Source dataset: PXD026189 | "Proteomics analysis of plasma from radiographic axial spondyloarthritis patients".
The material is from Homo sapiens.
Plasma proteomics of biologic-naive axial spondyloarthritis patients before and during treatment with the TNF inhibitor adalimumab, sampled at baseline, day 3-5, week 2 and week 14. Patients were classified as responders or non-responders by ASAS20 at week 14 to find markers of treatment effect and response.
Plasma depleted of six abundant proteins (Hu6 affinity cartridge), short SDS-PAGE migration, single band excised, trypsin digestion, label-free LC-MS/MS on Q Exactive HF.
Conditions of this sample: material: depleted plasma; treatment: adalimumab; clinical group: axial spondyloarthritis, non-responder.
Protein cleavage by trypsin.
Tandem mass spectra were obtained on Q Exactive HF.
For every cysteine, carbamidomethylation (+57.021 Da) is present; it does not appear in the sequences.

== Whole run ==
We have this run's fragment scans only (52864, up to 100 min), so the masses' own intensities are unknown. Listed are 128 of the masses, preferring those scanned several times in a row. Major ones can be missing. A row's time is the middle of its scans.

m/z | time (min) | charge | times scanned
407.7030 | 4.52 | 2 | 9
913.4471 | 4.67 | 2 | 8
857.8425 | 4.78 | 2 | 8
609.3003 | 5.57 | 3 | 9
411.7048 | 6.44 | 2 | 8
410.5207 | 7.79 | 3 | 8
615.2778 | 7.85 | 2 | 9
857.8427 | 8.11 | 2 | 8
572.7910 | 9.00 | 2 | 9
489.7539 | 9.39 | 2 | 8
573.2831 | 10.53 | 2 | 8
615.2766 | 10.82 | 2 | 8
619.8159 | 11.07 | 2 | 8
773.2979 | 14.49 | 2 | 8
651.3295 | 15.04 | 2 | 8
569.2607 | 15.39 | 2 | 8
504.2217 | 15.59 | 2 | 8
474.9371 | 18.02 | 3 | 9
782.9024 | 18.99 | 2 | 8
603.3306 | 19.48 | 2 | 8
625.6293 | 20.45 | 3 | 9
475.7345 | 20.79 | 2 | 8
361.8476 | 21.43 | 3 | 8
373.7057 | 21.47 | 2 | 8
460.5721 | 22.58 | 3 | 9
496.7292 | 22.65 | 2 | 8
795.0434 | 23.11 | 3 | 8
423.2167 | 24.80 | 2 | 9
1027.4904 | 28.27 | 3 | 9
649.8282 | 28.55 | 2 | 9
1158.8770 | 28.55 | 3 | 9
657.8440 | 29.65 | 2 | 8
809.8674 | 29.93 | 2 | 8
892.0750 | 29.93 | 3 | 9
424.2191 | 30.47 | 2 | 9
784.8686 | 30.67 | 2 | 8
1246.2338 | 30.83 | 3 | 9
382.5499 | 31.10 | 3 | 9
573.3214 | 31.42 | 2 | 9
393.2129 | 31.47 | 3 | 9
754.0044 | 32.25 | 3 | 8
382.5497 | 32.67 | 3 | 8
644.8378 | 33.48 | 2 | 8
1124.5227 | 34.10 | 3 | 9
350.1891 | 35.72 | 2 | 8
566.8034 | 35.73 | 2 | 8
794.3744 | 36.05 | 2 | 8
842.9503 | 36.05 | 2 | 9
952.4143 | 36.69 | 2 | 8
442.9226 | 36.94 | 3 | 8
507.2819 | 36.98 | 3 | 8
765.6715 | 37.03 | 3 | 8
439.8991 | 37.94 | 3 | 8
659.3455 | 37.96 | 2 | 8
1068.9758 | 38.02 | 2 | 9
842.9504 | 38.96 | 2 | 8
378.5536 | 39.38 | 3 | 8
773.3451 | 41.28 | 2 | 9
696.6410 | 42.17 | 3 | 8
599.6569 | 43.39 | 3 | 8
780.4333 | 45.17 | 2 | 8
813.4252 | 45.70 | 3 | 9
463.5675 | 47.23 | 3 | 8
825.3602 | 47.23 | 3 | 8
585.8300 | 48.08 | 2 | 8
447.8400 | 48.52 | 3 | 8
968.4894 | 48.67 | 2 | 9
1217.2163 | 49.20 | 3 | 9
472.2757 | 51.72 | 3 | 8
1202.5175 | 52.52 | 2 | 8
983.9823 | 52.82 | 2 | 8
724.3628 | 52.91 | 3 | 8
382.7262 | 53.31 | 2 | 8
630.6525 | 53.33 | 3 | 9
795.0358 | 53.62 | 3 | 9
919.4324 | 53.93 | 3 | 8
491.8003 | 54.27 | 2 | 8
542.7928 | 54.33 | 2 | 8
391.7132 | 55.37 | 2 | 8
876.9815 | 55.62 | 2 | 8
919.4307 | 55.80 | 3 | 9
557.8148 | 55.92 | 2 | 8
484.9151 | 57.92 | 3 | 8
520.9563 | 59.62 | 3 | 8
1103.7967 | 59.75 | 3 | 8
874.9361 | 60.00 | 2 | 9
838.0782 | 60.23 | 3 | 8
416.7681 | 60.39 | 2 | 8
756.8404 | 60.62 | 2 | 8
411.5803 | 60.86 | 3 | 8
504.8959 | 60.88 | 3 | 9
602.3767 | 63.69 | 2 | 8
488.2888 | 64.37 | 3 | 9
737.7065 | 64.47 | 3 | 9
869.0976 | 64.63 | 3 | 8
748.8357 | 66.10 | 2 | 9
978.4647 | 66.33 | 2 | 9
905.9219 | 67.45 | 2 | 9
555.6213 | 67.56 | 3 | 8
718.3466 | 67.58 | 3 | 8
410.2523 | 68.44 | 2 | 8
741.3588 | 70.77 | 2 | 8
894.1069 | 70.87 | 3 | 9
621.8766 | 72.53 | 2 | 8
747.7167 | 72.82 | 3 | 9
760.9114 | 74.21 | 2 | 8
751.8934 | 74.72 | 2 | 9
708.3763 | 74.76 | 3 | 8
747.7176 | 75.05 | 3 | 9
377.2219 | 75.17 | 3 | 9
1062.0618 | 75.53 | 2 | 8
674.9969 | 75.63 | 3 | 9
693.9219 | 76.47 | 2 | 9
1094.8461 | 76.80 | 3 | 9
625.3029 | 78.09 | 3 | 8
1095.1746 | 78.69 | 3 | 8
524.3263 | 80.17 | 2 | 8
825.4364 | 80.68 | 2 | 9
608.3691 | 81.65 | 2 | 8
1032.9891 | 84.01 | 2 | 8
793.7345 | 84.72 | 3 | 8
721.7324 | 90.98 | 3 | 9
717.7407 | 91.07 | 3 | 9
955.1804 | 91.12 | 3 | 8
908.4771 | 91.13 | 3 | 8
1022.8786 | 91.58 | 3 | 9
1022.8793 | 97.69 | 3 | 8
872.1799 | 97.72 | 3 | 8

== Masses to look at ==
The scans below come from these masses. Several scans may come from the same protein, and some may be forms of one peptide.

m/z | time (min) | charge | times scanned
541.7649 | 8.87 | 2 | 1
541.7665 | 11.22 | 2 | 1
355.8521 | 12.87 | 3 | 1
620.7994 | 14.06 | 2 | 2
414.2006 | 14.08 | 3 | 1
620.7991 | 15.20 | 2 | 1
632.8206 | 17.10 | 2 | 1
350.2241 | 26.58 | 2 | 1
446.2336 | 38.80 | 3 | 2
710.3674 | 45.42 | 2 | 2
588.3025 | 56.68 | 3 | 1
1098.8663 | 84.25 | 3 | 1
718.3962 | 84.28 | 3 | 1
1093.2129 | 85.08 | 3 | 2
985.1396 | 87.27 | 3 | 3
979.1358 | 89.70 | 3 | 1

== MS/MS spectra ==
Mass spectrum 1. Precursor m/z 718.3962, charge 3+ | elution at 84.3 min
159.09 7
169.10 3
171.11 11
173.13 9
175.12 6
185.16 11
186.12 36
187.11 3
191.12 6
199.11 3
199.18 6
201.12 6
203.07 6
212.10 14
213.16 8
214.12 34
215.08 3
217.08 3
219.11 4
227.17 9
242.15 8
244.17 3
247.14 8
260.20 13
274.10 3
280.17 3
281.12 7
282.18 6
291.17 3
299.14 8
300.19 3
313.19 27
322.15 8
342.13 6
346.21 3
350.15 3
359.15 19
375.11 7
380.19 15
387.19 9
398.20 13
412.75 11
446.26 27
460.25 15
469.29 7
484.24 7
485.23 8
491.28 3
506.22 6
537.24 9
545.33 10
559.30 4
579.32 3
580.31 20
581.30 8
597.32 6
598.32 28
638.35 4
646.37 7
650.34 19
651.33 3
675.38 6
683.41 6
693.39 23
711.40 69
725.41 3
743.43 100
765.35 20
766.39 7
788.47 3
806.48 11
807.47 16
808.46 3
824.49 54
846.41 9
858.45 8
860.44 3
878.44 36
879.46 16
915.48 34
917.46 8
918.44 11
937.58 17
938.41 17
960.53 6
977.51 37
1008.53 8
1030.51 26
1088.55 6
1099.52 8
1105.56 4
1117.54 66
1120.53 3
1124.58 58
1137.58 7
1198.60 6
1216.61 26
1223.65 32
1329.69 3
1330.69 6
Peak assignments:
  743.43 y7
  711.40 b7
  1117.54 y11
  824.49 b8
  915.48 y9
  598.32 b6
  446.26 y4
  1216.61 y12
  1030.51 y10
  693.39 b7-H2O
  580.31 b6-H2O
  359.15 int VSDG
  937.58 b9
  807.47 b8-NH3
  380.19 b4-H2O
  212.10 b2
  398.20 b4
  260.20 y2
  806.48 b8-H2O
  185.16 int LV-CO
  171.11 int PT-CO
  545.33 y5
  227.17 int LI
  173.13 int SL-CO
  387.19 int TVGE
  485.23 b5
  1099.52 y11-H2O
  858.45 y8
  299.14 b3
  213.16 int LV
  281.12 b3-H2O
  375.11 int SDGD
  646.37 y6
  199.18 int LI-CO
  597.32 int PTVGEL
  683.41 a7
  1198.60 y12-H2O
  203.07 int SD
  282.18 int VSL-H2O
  201.12 int SL
  187.11 int SV
  1329.69 y13
  199.11 int PT
  169.10 int SV-H2O
  300.19 int VSL
  725.41 y7-H2O
Peptide: PNSVSLIILVSDGDPTVGELK (firm)

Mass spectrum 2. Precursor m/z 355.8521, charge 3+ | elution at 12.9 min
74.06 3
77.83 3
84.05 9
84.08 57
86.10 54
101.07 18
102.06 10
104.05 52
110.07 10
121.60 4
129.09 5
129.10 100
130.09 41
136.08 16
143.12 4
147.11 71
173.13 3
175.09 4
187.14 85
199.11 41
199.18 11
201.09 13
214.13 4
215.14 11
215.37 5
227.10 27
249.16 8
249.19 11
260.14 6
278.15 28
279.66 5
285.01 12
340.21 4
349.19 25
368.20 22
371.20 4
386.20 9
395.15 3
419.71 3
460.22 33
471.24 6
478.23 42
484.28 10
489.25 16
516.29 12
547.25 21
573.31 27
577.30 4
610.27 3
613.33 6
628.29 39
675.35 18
Peak assignments:
  129.10 y1-H2O
  147.11 y1
  84.08 imm. K-NH3
  104.05 imm. M
  478.23 y4
  130.09 y1-NH3
  460.22 b8²⁺
  278.15 y2
  349.19 y3
  101.07 imm. Q
  489.25 b4
  102.06 imm. E
  84.05 imm. E-H2O
  260.14 b2
  471.24 b4-H2O
  577.30 y5
  74.06 y1²⁺
Peptide: MKQTVEAMK (firm)

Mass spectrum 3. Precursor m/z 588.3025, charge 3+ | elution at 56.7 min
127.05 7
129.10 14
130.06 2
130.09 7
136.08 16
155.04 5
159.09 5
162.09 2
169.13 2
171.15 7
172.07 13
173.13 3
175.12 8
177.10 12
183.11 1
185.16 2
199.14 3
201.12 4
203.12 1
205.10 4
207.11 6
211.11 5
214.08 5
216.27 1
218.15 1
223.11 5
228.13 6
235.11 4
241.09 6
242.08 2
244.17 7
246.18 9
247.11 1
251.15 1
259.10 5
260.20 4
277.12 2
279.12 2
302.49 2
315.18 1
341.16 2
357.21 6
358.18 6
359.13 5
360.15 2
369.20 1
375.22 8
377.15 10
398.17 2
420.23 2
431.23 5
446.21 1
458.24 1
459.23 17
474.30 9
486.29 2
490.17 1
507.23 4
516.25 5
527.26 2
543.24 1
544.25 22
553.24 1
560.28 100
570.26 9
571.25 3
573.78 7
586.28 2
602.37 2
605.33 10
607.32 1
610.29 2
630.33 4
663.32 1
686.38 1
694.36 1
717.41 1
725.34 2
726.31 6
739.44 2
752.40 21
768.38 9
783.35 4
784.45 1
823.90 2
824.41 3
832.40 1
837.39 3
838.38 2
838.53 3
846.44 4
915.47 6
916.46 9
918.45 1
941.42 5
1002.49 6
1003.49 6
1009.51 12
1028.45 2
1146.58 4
Peak assignments:
  459.23 b7²⁺
  136.08 imm. Y
  1009.51 y7
  768.38 y11²⁺
  175.12 y1
  573.78 y8²⁺
  358.18 b3-NH3
  228.13 b2
  211.11 b2-NH3
  159.09 imm. W
  846.44 y6
  630.33 y9²⁺
  1146.58 y8
  824.41 y12-NH3²⁺+i
  823.90 y12-NH3²⁺
  717.41 y5
  832.40 y12²⁺
Peptide: VQFELHYQ(deam)EVKWR (firm)

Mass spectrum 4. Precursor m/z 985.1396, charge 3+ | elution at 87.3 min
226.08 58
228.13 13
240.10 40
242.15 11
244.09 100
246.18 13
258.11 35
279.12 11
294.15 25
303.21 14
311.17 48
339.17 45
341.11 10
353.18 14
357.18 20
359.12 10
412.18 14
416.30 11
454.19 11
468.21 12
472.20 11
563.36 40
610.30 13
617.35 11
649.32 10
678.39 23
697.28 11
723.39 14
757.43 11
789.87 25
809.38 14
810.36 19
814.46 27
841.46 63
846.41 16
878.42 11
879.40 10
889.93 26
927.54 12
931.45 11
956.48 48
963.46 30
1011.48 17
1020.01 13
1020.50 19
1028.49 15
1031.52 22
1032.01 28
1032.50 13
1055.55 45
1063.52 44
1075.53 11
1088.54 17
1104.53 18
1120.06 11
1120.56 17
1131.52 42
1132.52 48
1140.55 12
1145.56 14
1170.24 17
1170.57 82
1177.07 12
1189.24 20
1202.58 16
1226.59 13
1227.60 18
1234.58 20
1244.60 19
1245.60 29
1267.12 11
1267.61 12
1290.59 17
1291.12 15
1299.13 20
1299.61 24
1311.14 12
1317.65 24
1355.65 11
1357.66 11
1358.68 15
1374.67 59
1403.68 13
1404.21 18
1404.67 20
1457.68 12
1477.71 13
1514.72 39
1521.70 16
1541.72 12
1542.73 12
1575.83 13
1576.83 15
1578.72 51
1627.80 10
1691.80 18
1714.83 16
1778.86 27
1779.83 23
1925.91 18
Peak assignments:
  244.09 b2
  1170.57 y9
  841.46 y6
  1374.67 y11
  226.08 b2-H2O
  1578.72 y13
  956.48 y7
  339.17 b3-H2O
  1055.55 y8
  1063.52 y18²⁺
  563.36 y4
  1514.72 y13-CH4SO
  963.46 y16²⁺
  1245.60 b11-H2O+i
  1778.86 y15
  889.93 y15²⁺
  789.87 y13²⁺
  1317.65 y10
  678.39 y5
  1031.52 y18-CH4SO²⁺
  1299.13 y22²⁺
  357.18 b3
  1234.58 y21²⁺
  1244.60 b11-H2O
  810.36 b7-H2O
  1020.50 y17²⁺+i
  1691.80 y14
  1925.91 y16
  1120.56 y19²⁺+i
  1290.59 y22-NH3²⁺
  846.41 y14²⁺
  1521.70 y12
  1358.68 b12-H2O+i
  1028.49 b9
  303.21 y2
  1403.68 y24-H2O²⁺
  228.13 int NI
  1020.01 y17²⁺
  1177.07 y20²⁺
  468.21 b4-H2O
  416.30 y3
  697.28 b6-H2O
  1355.65 y23²⁺
  472.20 int NIQ(deam)D
  1120.06 y19²⁺
  1357.66 b12-H2O
Peptide: ENIQ(deam)DNISLFSLGM(ox)GFDVDYDFLKR (fair) or ENIQDNISLFSLGM(ox)GFDVDYDFLKR isolated at M+1 (speculative)
Deamidation and a 13C precursor both add about 1 Da.

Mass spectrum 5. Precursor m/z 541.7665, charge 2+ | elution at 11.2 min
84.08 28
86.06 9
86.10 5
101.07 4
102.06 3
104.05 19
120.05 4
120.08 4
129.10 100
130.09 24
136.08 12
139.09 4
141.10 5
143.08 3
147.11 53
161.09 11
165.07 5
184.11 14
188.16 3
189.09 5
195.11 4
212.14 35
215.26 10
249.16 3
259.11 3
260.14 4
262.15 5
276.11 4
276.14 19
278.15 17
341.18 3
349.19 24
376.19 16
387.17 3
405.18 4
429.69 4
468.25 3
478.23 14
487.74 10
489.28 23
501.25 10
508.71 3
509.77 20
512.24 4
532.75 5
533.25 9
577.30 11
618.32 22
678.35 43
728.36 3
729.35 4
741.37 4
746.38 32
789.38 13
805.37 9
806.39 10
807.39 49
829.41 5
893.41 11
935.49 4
Against scan 2, the neutral mass is about 16.98 Da heavier. Shared peaks include scan 2's y1, y2, y3, y4 and y5.
Peak assignments:
  129.10 y1-H2O
  147.11 y1
  807.39 y7
  678.35 y6
  212.14 b2-CH4SO
  84.08 imm. K-NH3
  130.09 y1-NH3
  349.19 y3
  509.77 p-CH4SO²⁺
  276.14 b2
  104.05 imm. M
  278.15 y2
  478.23 y4
  789.38 y7-H2O
  577.30 y5
  533.25 p-NH3²⁺
  805.37 b7
  532.75 p-H2O²⁺
  935.49 y8
  120.05 a1
  405.18 b3
  260.14 y2-H2O
  468.25 y8²⁺
  102.06 imm. E
  387.17 b3-H2O
  341.18 b3-CH4SO
  259.11 b2-NH3
Peptide: M(ox)KQ(deam)TVEAMK (firm)

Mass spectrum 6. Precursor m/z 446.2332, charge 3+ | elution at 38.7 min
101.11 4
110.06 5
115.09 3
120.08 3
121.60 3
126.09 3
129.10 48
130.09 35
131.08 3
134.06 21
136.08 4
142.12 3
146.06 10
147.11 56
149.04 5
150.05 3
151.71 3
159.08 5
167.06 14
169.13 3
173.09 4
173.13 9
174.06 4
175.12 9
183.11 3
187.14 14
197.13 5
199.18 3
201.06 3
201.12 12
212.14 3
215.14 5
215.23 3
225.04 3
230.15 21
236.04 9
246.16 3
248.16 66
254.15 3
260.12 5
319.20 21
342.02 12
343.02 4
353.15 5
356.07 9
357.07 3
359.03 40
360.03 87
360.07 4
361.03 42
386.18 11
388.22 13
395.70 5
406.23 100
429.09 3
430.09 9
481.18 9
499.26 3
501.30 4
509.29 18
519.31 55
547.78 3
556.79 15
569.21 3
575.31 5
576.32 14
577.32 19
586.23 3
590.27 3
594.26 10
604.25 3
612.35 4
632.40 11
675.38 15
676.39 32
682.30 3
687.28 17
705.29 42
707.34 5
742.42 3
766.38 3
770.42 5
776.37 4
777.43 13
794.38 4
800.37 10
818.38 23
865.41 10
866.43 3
Peak assignments:
  406.23 y4
  248.16 y2
  147.11 y1
  519.31 y5
  129.10 y1-H2O
  705.29 b5
  130.09 y1-NH3
  818.38 b6
  319.20 y3
  230.15 y2-H2O
  509.29 y9²⁺
  687.28 b5-H2O
  388.22 y4-H2O
  201.12 int IS
  386.18 int RND
  632.40 y6
  800.37 b6-H2O
  173.13 int IS-CO
  260.12 int SAT
  353.15 b5²⁺
  159.08 int SA
  173.09 int AT
  501.30 y5-H2O
  101.11 imm. K
  131.08 int SA-CO
  604.25 int W(diox)RND
  590.27 b4
  499.26 int RNDL
  183.11 int IS-H2O
Peptide: TW(diox)RNDLISATK (good)

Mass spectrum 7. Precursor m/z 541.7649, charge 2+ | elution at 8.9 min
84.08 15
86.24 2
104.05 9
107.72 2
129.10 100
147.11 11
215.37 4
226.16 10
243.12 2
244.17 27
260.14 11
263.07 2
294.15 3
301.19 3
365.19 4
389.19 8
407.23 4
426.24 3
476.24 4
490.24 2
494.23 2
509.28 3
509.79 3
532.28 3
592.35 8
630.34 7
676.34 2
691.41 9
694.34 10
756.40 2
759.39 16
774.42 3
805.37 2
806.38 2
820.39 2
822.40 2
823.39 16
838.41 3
Peak assignments:
  129.10 y1-H2O
  823.39 y7
  759.39 y7-CH4SO
  84.08 imm. K-NH3
  260.14 b2
  147.11 y1
  694.34 y6
  104.05 imm. M
  389.19 b3
  630.34 y6-CH4SO
  476.24 y8²⁺
  365.19 y3
  294.15 y2
  301.19 y3-CH4SO
  805.37 y7-H2O
  494.23 y4
  243.12 b2-NH3
  490.24 b4
  676.34 y6-H2O
Peptide: MKQ(deam)TVEAM(ox)K (firm)

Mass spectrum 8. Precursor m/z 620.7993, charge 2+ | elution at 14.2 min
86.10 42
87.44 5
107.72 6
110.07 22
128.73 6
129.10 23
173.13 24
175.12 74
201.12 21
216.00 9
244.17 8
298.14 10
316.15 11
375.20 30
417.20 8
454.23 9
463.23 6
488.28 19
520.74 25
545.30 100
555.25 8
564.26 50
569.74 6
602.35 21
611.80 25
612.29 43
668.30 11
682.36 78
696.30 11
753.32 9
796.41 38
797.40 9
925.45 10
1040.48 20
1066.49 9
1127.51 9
Peak assignments:
  545.30 y5
  682.36 y6
  175.12 y1
  564.26 y10²⁺
  612.29 p-NH3²⁺
  86.10 imm. L/I
  796.41 y7
  375.20 y3
  611.80 p-H2O²⁺
  520.74 y9²⁺
  173.13 a2
  110.07 imm. H
  201.12 b2
  1040.48 y9
  488.28 y4
  696.30 b6
  316.15 b3
  668.30 a6
  925.45 y8
  298.14 b3-H2O
  1127.51 y10
  753.32 b7
  1066.49 b10
  454.23 y8-H2O²⁺
  555.25 y10-H2O²⁺
  463.23 y8²⁺
Peptide: LSN(deam)ENHGIAQ(deam)R (firm)

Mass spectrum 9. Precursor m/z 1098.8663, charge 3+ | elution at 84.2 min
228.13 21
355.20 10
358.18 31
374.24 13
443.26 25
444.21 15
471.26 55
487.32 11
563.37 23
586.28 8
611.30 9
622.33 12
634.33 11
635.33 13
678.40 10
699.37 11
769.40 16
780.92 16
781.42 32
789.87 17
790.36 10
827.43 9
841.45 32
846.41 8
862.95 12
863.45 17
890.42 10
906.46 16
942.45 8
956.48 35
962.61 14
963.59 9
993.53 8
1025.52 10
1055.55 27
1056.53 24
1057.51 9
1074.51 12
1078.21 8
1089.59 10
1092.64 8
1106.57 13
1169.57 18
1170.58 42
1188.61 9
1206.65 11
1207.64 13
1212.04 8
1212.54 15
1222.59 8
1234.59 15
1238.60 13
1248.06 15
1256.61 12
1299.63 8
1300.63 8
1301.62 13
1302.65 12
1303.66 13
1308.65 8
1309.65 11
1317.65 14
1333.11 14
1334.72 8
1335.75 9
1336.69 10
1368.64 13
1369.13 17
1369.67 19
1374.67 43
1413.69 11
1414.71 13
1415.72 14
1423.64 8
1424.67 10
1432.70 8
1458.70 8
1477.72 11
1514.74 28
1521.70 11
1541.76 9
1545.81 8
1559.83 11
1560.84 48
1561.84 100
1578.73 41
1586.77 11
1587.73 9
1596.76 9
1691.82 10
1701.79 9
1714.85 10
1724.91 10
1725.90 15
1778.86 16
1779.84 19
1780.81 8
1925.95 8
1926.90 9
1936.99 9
Peak assignments:
  471.26 b4
  1374.67 y11
  1170.58 y9
  1578.73 y13
  956.48 y7
  841.45 y6
  1514.74 y13-CH4SO
  1055.55 y8
  443.26 a4
  563.37 y4
  1169.57 b10
  789.87 y13²⁺
  1778.86 y15
  1234.59 y21²⁺
  1317.65 y10
  1301.62 y10-NH3+i
  1238.60 b11-H2O
  1256.61 b11
  1586.77 b14-NH3
  699.37 b6
  1521.70 y12
  1691.82 y14
  678.40 y5
  1714.85 y15-CH4SO
  827.43 b7
  1300.63 y10-NH3
  586.28 b5
  942.45 b8
  846.41 y14²⁺
  1299.63 y10-H2O
  1925.95 y16
Peptide: NVKEN(deam)IQDNISLFSLGM(ox)GFDVDYDFLKR (fair) or N(deam)VKENIQDNISLFSLGM(ox)GFDVDYDFLKR (speculative)
Positional isomers that this scan does not fully resolve.

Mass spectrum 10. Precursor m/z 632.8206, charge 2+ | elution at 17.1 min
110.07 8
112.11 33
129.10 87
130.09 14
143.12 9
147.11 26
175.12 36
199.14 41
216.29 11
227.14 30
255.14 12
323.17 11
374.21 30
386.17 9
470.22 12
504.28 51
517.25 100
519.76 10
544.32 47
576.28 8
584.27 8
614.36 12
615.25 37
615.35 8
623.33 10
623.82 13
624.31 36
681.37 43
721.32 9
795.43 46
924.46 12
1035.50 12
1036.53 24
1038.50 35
Peak assignments:
  544.32 y5
  681.37 y6
  199.14 a2
  175.12 y1
  624.31 p-NH3²⁺
  1038.50 y9
  112.11 a1
  374.21 y3
  227.14 b2
  623.82 p-H2O²⁺
  470.22 b4
  924.46 y8
  323.17 b3-H2O
  519.76 y9²⁺
  721.32 b6
  584.27 b5
  110.07 imm. H
Peptide: (+26)-LSNENHGIAQR (fair)

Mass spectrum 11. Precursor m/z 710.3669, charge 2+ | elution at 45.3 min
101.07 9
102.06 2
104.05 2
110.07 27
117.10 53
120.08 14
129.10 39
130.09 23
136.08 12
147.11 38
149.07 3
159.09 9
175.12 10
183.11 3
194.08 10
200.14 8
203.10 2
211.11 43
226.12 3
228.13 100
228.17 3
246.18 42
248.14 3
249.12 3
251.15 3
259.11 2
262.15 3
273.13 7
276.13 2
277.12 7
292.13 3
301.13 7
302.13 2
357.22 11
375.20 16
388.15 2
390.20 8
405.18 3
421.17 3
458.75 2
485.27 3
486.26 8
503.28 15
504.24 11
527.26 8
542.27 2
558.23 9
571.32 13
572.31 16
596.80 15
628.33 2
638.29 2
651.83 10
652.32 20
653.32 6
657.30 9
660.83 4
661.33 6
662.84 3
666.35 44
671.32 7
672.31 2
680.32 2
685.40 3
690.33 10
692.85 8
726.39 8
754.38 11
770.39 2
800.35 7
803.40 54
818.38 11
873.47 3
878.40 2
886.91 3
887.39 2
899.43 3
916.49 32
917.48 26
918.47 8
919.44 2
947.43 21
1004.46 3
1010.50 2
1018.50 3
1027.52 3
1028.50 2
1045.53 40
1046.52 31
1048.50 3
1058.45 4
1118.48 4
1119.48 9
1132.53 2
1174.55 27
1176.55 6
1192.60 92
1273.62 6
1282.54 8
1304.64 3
Against scan 3, this peptide measures about 343.17 Da lighter. Recurring here: scan 3's b2. Shifted by that mass, divided by the ion's charge: that scan's y6 to 503.28 (y4 here), y7 to 666.35 (y5 here), y8 to 803.40 (y6 here), y9²⁺ to 458.75 (y7²⁺ here), y11²⁺ to 596.80 (y9²⁺ here).
Peak assignments:
  228.13 b2
  1192.60 y9
  803.40 y6
  666.35 y5
  211.11 b2-NH3
  246.18 y2
  129.10 y1-H2O
  147.11 y1
  916.49 y7
  1174.55 b9
  110.07 imm. H
  130.09 y1-NH3
  652.32 y10-NH3²⁺
  375.20 b3
  503.28 y4
  596.80 y9²⁺
  120.08 imm. F
  136.08 imm. Y
  357.22 y3-H2O
  754.38 b6
  651.83 y10-H2O²⁺
  558.23 int HYQE
  101.07 imm. Q
  390.20 int FEL
  486.26 y4-NH3
  527.26 int FELH
  200.14 a2
  726.39 a6
  301.13 int HY
  273.13 int HY-CO
  277.12 int FE
  1273.62 b10
  660.83 y10²⁺
  228.17 y2-H2O
  249.12 int FE-CO
  292.13 int YQ
  421.17 int YQE
  405.18 int QFE
  899.43 b7-H2O
  248.14 int QF-CO
  251.15 int LH
  485.27 y4-H2O
  102.06 imm. E
  276.13 int QF
  458.75 y7²⁺
  259.11 int FE-H2O
  542.27 int LHYQ
Peptide: VQFELHYQEVK (firm)

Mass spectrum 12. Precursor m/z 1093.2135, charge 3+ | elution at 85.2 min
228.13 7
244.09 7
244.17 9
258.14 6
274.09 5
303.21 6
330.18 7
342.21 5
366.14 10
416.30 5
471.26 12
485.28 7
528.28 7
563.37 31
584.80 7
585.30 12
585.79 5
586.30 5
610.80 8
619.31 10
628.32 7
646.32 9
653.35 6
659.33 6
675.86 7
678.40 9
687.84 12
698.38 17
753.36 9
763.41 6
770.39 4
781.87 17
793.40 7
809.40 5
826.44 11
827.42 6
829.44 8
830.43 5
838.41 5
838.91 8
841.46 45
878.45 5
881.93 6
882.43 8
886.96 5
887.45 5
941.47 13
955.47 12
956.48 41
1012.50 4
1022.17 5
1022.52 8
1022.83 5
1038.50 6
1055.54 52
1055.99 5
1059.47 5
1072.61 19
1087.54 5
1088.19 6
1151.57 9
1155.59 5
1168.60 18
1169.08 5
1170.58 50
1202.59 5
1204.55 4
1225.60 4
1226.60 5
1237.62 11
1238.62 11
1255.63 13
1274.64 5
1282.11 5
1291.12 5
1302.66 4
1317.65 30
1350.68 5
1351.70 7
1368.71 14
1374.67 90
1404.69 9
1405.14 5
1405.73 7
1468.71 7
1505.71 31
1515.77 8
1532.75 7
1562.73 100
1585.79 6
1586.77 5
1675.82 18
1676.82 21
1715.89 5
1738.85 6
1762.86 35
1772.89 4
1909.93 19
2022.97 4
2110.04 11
Peak assignments:
  1562.73 y13
  1374.67 y11
  1055.54 y8
  1170.58 y9
  841.46 y6
  956.48 y7
  1762.86 y15
  563.37 y4
  1505.71 y12
  1317.65 y10
  1676.82 y14+i
  1909.93 y16
  1675.82 y14
  1168.60 b10
  698.38 b6
  781.87 y13²⁺
  1368.71 b12
  1255.63 b11
  941.47 b8
  471.26 b4
  955.47 y16²⁺
  687.84 y11²⁺
  585.30 b5
  2110.04 y18
  1238.62 b11-NH3
  1237.62 b11-H2O
  826.44 b7
  619.31 b11-H2O²⁺
  753.36 y12²⁺
  678.40 y5
  1151.57 b10-NH3
  1515.77 b13
  838.91 y14²⁺+i
  882.43 y15²⁺+i
  584.80 b10²⁺
  628.32 b11²⁺
  244.09 int EN
  793.40 b14-NH3²⁺
  1351.70 b12-NH3
  1468.71 y25²⁺
  675.86 b12-H2O²⁺
  528.28 y8²⁺
  1532.75 y26²⁺
  228.13 int NI
  303.21 y2
  258.14 int KE
  881.93 y15²⁺
  1585.79 b14-NH3
  1038.50 b9-NH3
  659.33 y10²⁺
  838.41 y14²⁺
  586.30 y9²⁺+i
  1087.54 p-NH3³⁺
  1282.11 y22-NH3²⁺
  416.30 y3
  1715.89 b15
  585.79 y9²⁺
  878.45 b16-NH3²⁺
  1226.60 y21²⁺
  886.96 b16²⁺
  1169.08 y20²⁺
  342.21 b3
Peptide: NVKENIQDNISLFSLGMGFDVDYDFLKR (firm)

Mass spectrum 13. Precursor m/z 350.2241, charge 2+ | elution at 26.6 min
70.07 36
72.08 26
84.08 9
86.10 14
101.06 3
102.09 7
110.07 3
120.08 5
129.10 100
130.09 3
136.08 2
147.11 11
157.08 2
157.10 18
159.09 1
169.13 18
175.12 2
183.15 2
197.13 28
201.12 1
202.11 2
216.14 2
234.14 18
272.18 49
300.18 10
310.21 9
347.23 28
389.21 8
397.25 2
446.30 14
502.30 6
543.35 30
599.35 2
Peak assignments:
  129.10 a2
  272.18 y5²⁺
  70.07 imm. P
  543.35 y5
  197.13 int VP
  347.23 y3
  72.08 imm. V
  157.10 b2
  169.13 int VP-CO
  234.14 y2
  446.30 y4
  86.10 imm. L/I
  147.11 y1
  84.08 imm. K-NH3
  310.21 int PVI
  130.09 y1-NH3
  397.25 int PVIS
  216.14 y2-H2O
  201.12 int IS
Peptide: GVPVISK (firm)

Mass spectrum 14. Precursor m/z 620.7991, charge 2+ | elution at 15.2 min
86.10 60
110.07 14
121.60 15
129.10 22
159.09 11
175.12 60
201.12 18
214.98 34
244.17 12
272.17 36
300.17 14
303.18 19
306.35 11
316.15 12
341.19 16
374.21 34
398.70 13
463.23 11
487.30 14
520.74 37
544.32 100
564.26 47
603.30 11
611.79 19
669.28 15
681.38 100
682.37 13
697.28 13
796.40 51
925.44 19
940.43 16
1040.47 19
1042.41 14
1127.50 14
The same precursor as scan 8. A modification may sit on another residue here, which would move the fragments between the two sites. The peaks in common include that scan's y1, y7, y8, y8²⁺, y9, y9²⁺, y10 and y10²⁺.
Peak assignments:
  544.32 y5
  681.38 y6
  86.10 imm. L/I
  175.12 y1
  796.40 y7
  564.26 y10²⁺
  520.74 y9²⁺
  374.21 y3
  925.44 y8
  611.79 p-H2O²⁺
  1040.47 y9
  303.18 y2
  201.12 b2
  341.19 y6²⁺
  669.28 a6
  487.30 y4
  110.07 imm. H
  1127.50 y10
  697.28 b6
  398.70 y7²⁺
  316.15 b3
  463.23 y8²⁺
Peptide: LSN(deam)EN(deam)HGIAQR (firm)

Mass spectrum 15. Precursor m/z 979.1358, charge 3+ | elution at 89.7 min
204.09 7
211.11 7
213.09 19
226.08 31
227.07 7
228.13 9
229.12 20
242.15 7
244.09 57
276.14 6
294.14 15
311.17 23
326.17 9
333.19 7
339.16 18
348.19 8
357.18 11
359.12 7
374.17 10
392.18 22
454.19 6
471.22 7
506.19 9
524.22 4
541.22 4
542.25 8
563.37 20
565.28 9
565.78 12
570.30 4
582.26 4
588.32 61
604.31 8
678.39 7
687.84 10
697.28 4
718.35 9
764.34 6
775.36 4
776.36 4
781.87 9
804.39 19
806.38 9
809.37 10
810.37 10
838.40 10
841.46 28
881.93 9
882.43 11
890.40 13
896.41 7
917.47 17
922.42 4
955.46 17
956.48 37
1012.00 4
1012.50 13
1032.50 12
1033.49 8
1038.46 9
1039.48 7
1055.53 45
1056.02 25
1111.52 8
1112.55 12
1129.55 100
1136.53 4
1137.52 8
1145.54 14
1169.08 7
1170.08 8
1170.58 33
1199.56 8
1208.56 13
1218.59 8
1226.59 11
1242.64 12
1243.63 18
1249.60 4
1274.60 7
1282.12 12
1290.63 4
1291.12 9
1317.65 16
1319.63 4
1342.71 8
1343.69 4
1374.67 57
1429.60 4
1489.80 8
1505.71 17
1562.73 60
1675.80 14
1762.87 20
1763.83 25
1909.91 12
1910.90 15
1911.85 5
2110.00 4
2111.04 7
Peak assignments: nothing assigned
Peptide: unassigned

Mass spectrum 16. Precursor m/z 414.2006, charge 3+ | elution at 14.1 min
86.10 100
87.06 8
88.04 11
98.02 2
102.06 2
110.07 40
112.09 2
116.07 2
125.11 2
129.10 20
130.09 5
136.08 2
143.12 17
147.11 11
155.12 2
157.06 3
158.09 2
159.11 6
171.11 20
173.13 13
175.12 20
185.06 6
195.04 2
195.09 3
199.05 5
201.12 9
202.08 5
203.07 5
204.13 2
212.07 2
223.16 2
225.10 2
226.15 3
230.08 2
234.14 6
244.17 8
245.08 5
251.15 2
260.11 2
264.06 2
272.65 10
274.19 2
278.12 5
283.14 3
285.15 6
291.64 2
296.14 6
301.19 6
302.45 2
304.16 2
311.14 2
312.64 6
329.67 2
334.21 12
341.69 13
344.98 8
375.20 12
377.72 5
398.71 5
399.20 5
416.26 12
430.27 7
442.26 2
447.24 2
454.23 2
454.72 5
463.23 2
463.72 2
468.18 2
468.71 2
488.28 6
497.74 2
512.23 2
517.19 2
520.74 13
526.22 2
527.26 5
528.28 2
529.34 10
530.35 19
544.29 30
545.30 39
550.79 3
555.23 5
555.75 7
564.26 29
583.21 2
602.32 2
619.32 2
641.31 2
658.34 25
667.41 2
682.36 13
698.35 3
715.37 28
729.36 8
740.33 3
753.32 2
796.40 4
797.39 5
Peak assignments:
  86.10 imm. L/I
  110.07 imm. H
  545.30 y5
  564.26 y10²⁺
  171.11 int GI
  175.12 y1
  143.12 int GI-CO
  173.13 a2
  682.36 y6
  341.69 y6²⁺
  520.74 y9²⁺
  375.20 y3
  201.12 b2
  87.06 imm. N
  555.75 y10-NH3²⁺
  185.06 int SN(deam)-H2O
  488.28 y4
  454.72 y8-NH3²⁺
  203.07 int SN(deam)
  398.71 y7²⁺
  245.08 int N(deam)E
  796.40 y7
  195.09 int HG
  102.06 imm. E
  463.23 y8²⁺
  454.23 y8-H2O²⁺
  753.32 b7
  112.09 imm. R-NH3
  304.16 y2
  512.23 y9-NH3²⁺
  158.09 y1-NH3
  528.28 y5-NH3
Peptide: LSN(deam)ENHGIAQ(deam)R (tentative) or LSNEN(deam)HGIAQ(deam)R (tentative)
Positional isomers that this scan does not fully resolve.

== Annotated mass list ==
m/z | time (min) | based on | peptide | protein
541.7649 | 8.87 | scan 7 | MKQ(deam)TVEAM(ox)K | ITIH2
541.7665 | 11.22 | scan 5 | M(ox)KQ(deam)TVEAMK | ITIH2
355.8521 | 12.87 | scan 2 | MKQTVEAMK | ITIH2
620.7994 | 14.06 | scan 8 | LSN(deam)ENHGIAQ(deam)R | ITIH2
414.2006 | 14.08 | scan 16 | LSN(deam)ENHGIAQ(deam)R (site uncertain) | ITIH2
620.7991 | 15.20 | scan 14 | LSN(deam)EN(deam)HGIAQR | ITIH2
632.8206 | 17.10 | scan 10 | (+26)-LSNENHGIAQR (uncertain) | ITIH2, if the peptide is right
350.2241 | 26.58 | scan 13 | GVPVISK | ITIH2
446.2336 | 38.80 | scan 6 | TW(diox)RNDLISATK | ITIH2
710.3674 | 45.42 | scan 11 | VQFELHYQEVK | ITIH2
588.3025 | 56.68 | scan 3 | VQFELHYQ(deam)EVKWR | ITIH2
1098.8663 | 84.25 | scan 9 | NVKEN(deam)IQDNISLFSLGM(ox)GFDVDYDFLKR (site uncertain) | ITIH2
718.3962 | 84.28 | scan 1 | PNSVSLIILVSDGDPTVGELK | ITIH2
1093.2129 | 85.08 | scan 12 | NVKENIQDNISLFSLGMGFDVDYDFLKR | ITIH2
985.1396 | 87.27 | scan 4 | ENIQ(deam)DNISLFSLGM(ox)GFDVDYDFLKR (uncertain) | ITIH2
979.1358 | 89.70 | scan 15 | unknown | -

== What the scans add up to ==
- Scans 1, 2, 3, 4, 5, 6, 7, 8, 9, 11, 12, 13, 14 and 16: 9 peptides of Inter-alpha-trypsin inhibitor heavy chain H2 (ITIH2, P19823). These scans cover residues 177-189, 236-242, 326-334, 357-367, 410-430 and 437-475 of its 946 residues. Scan 10 may belong here too.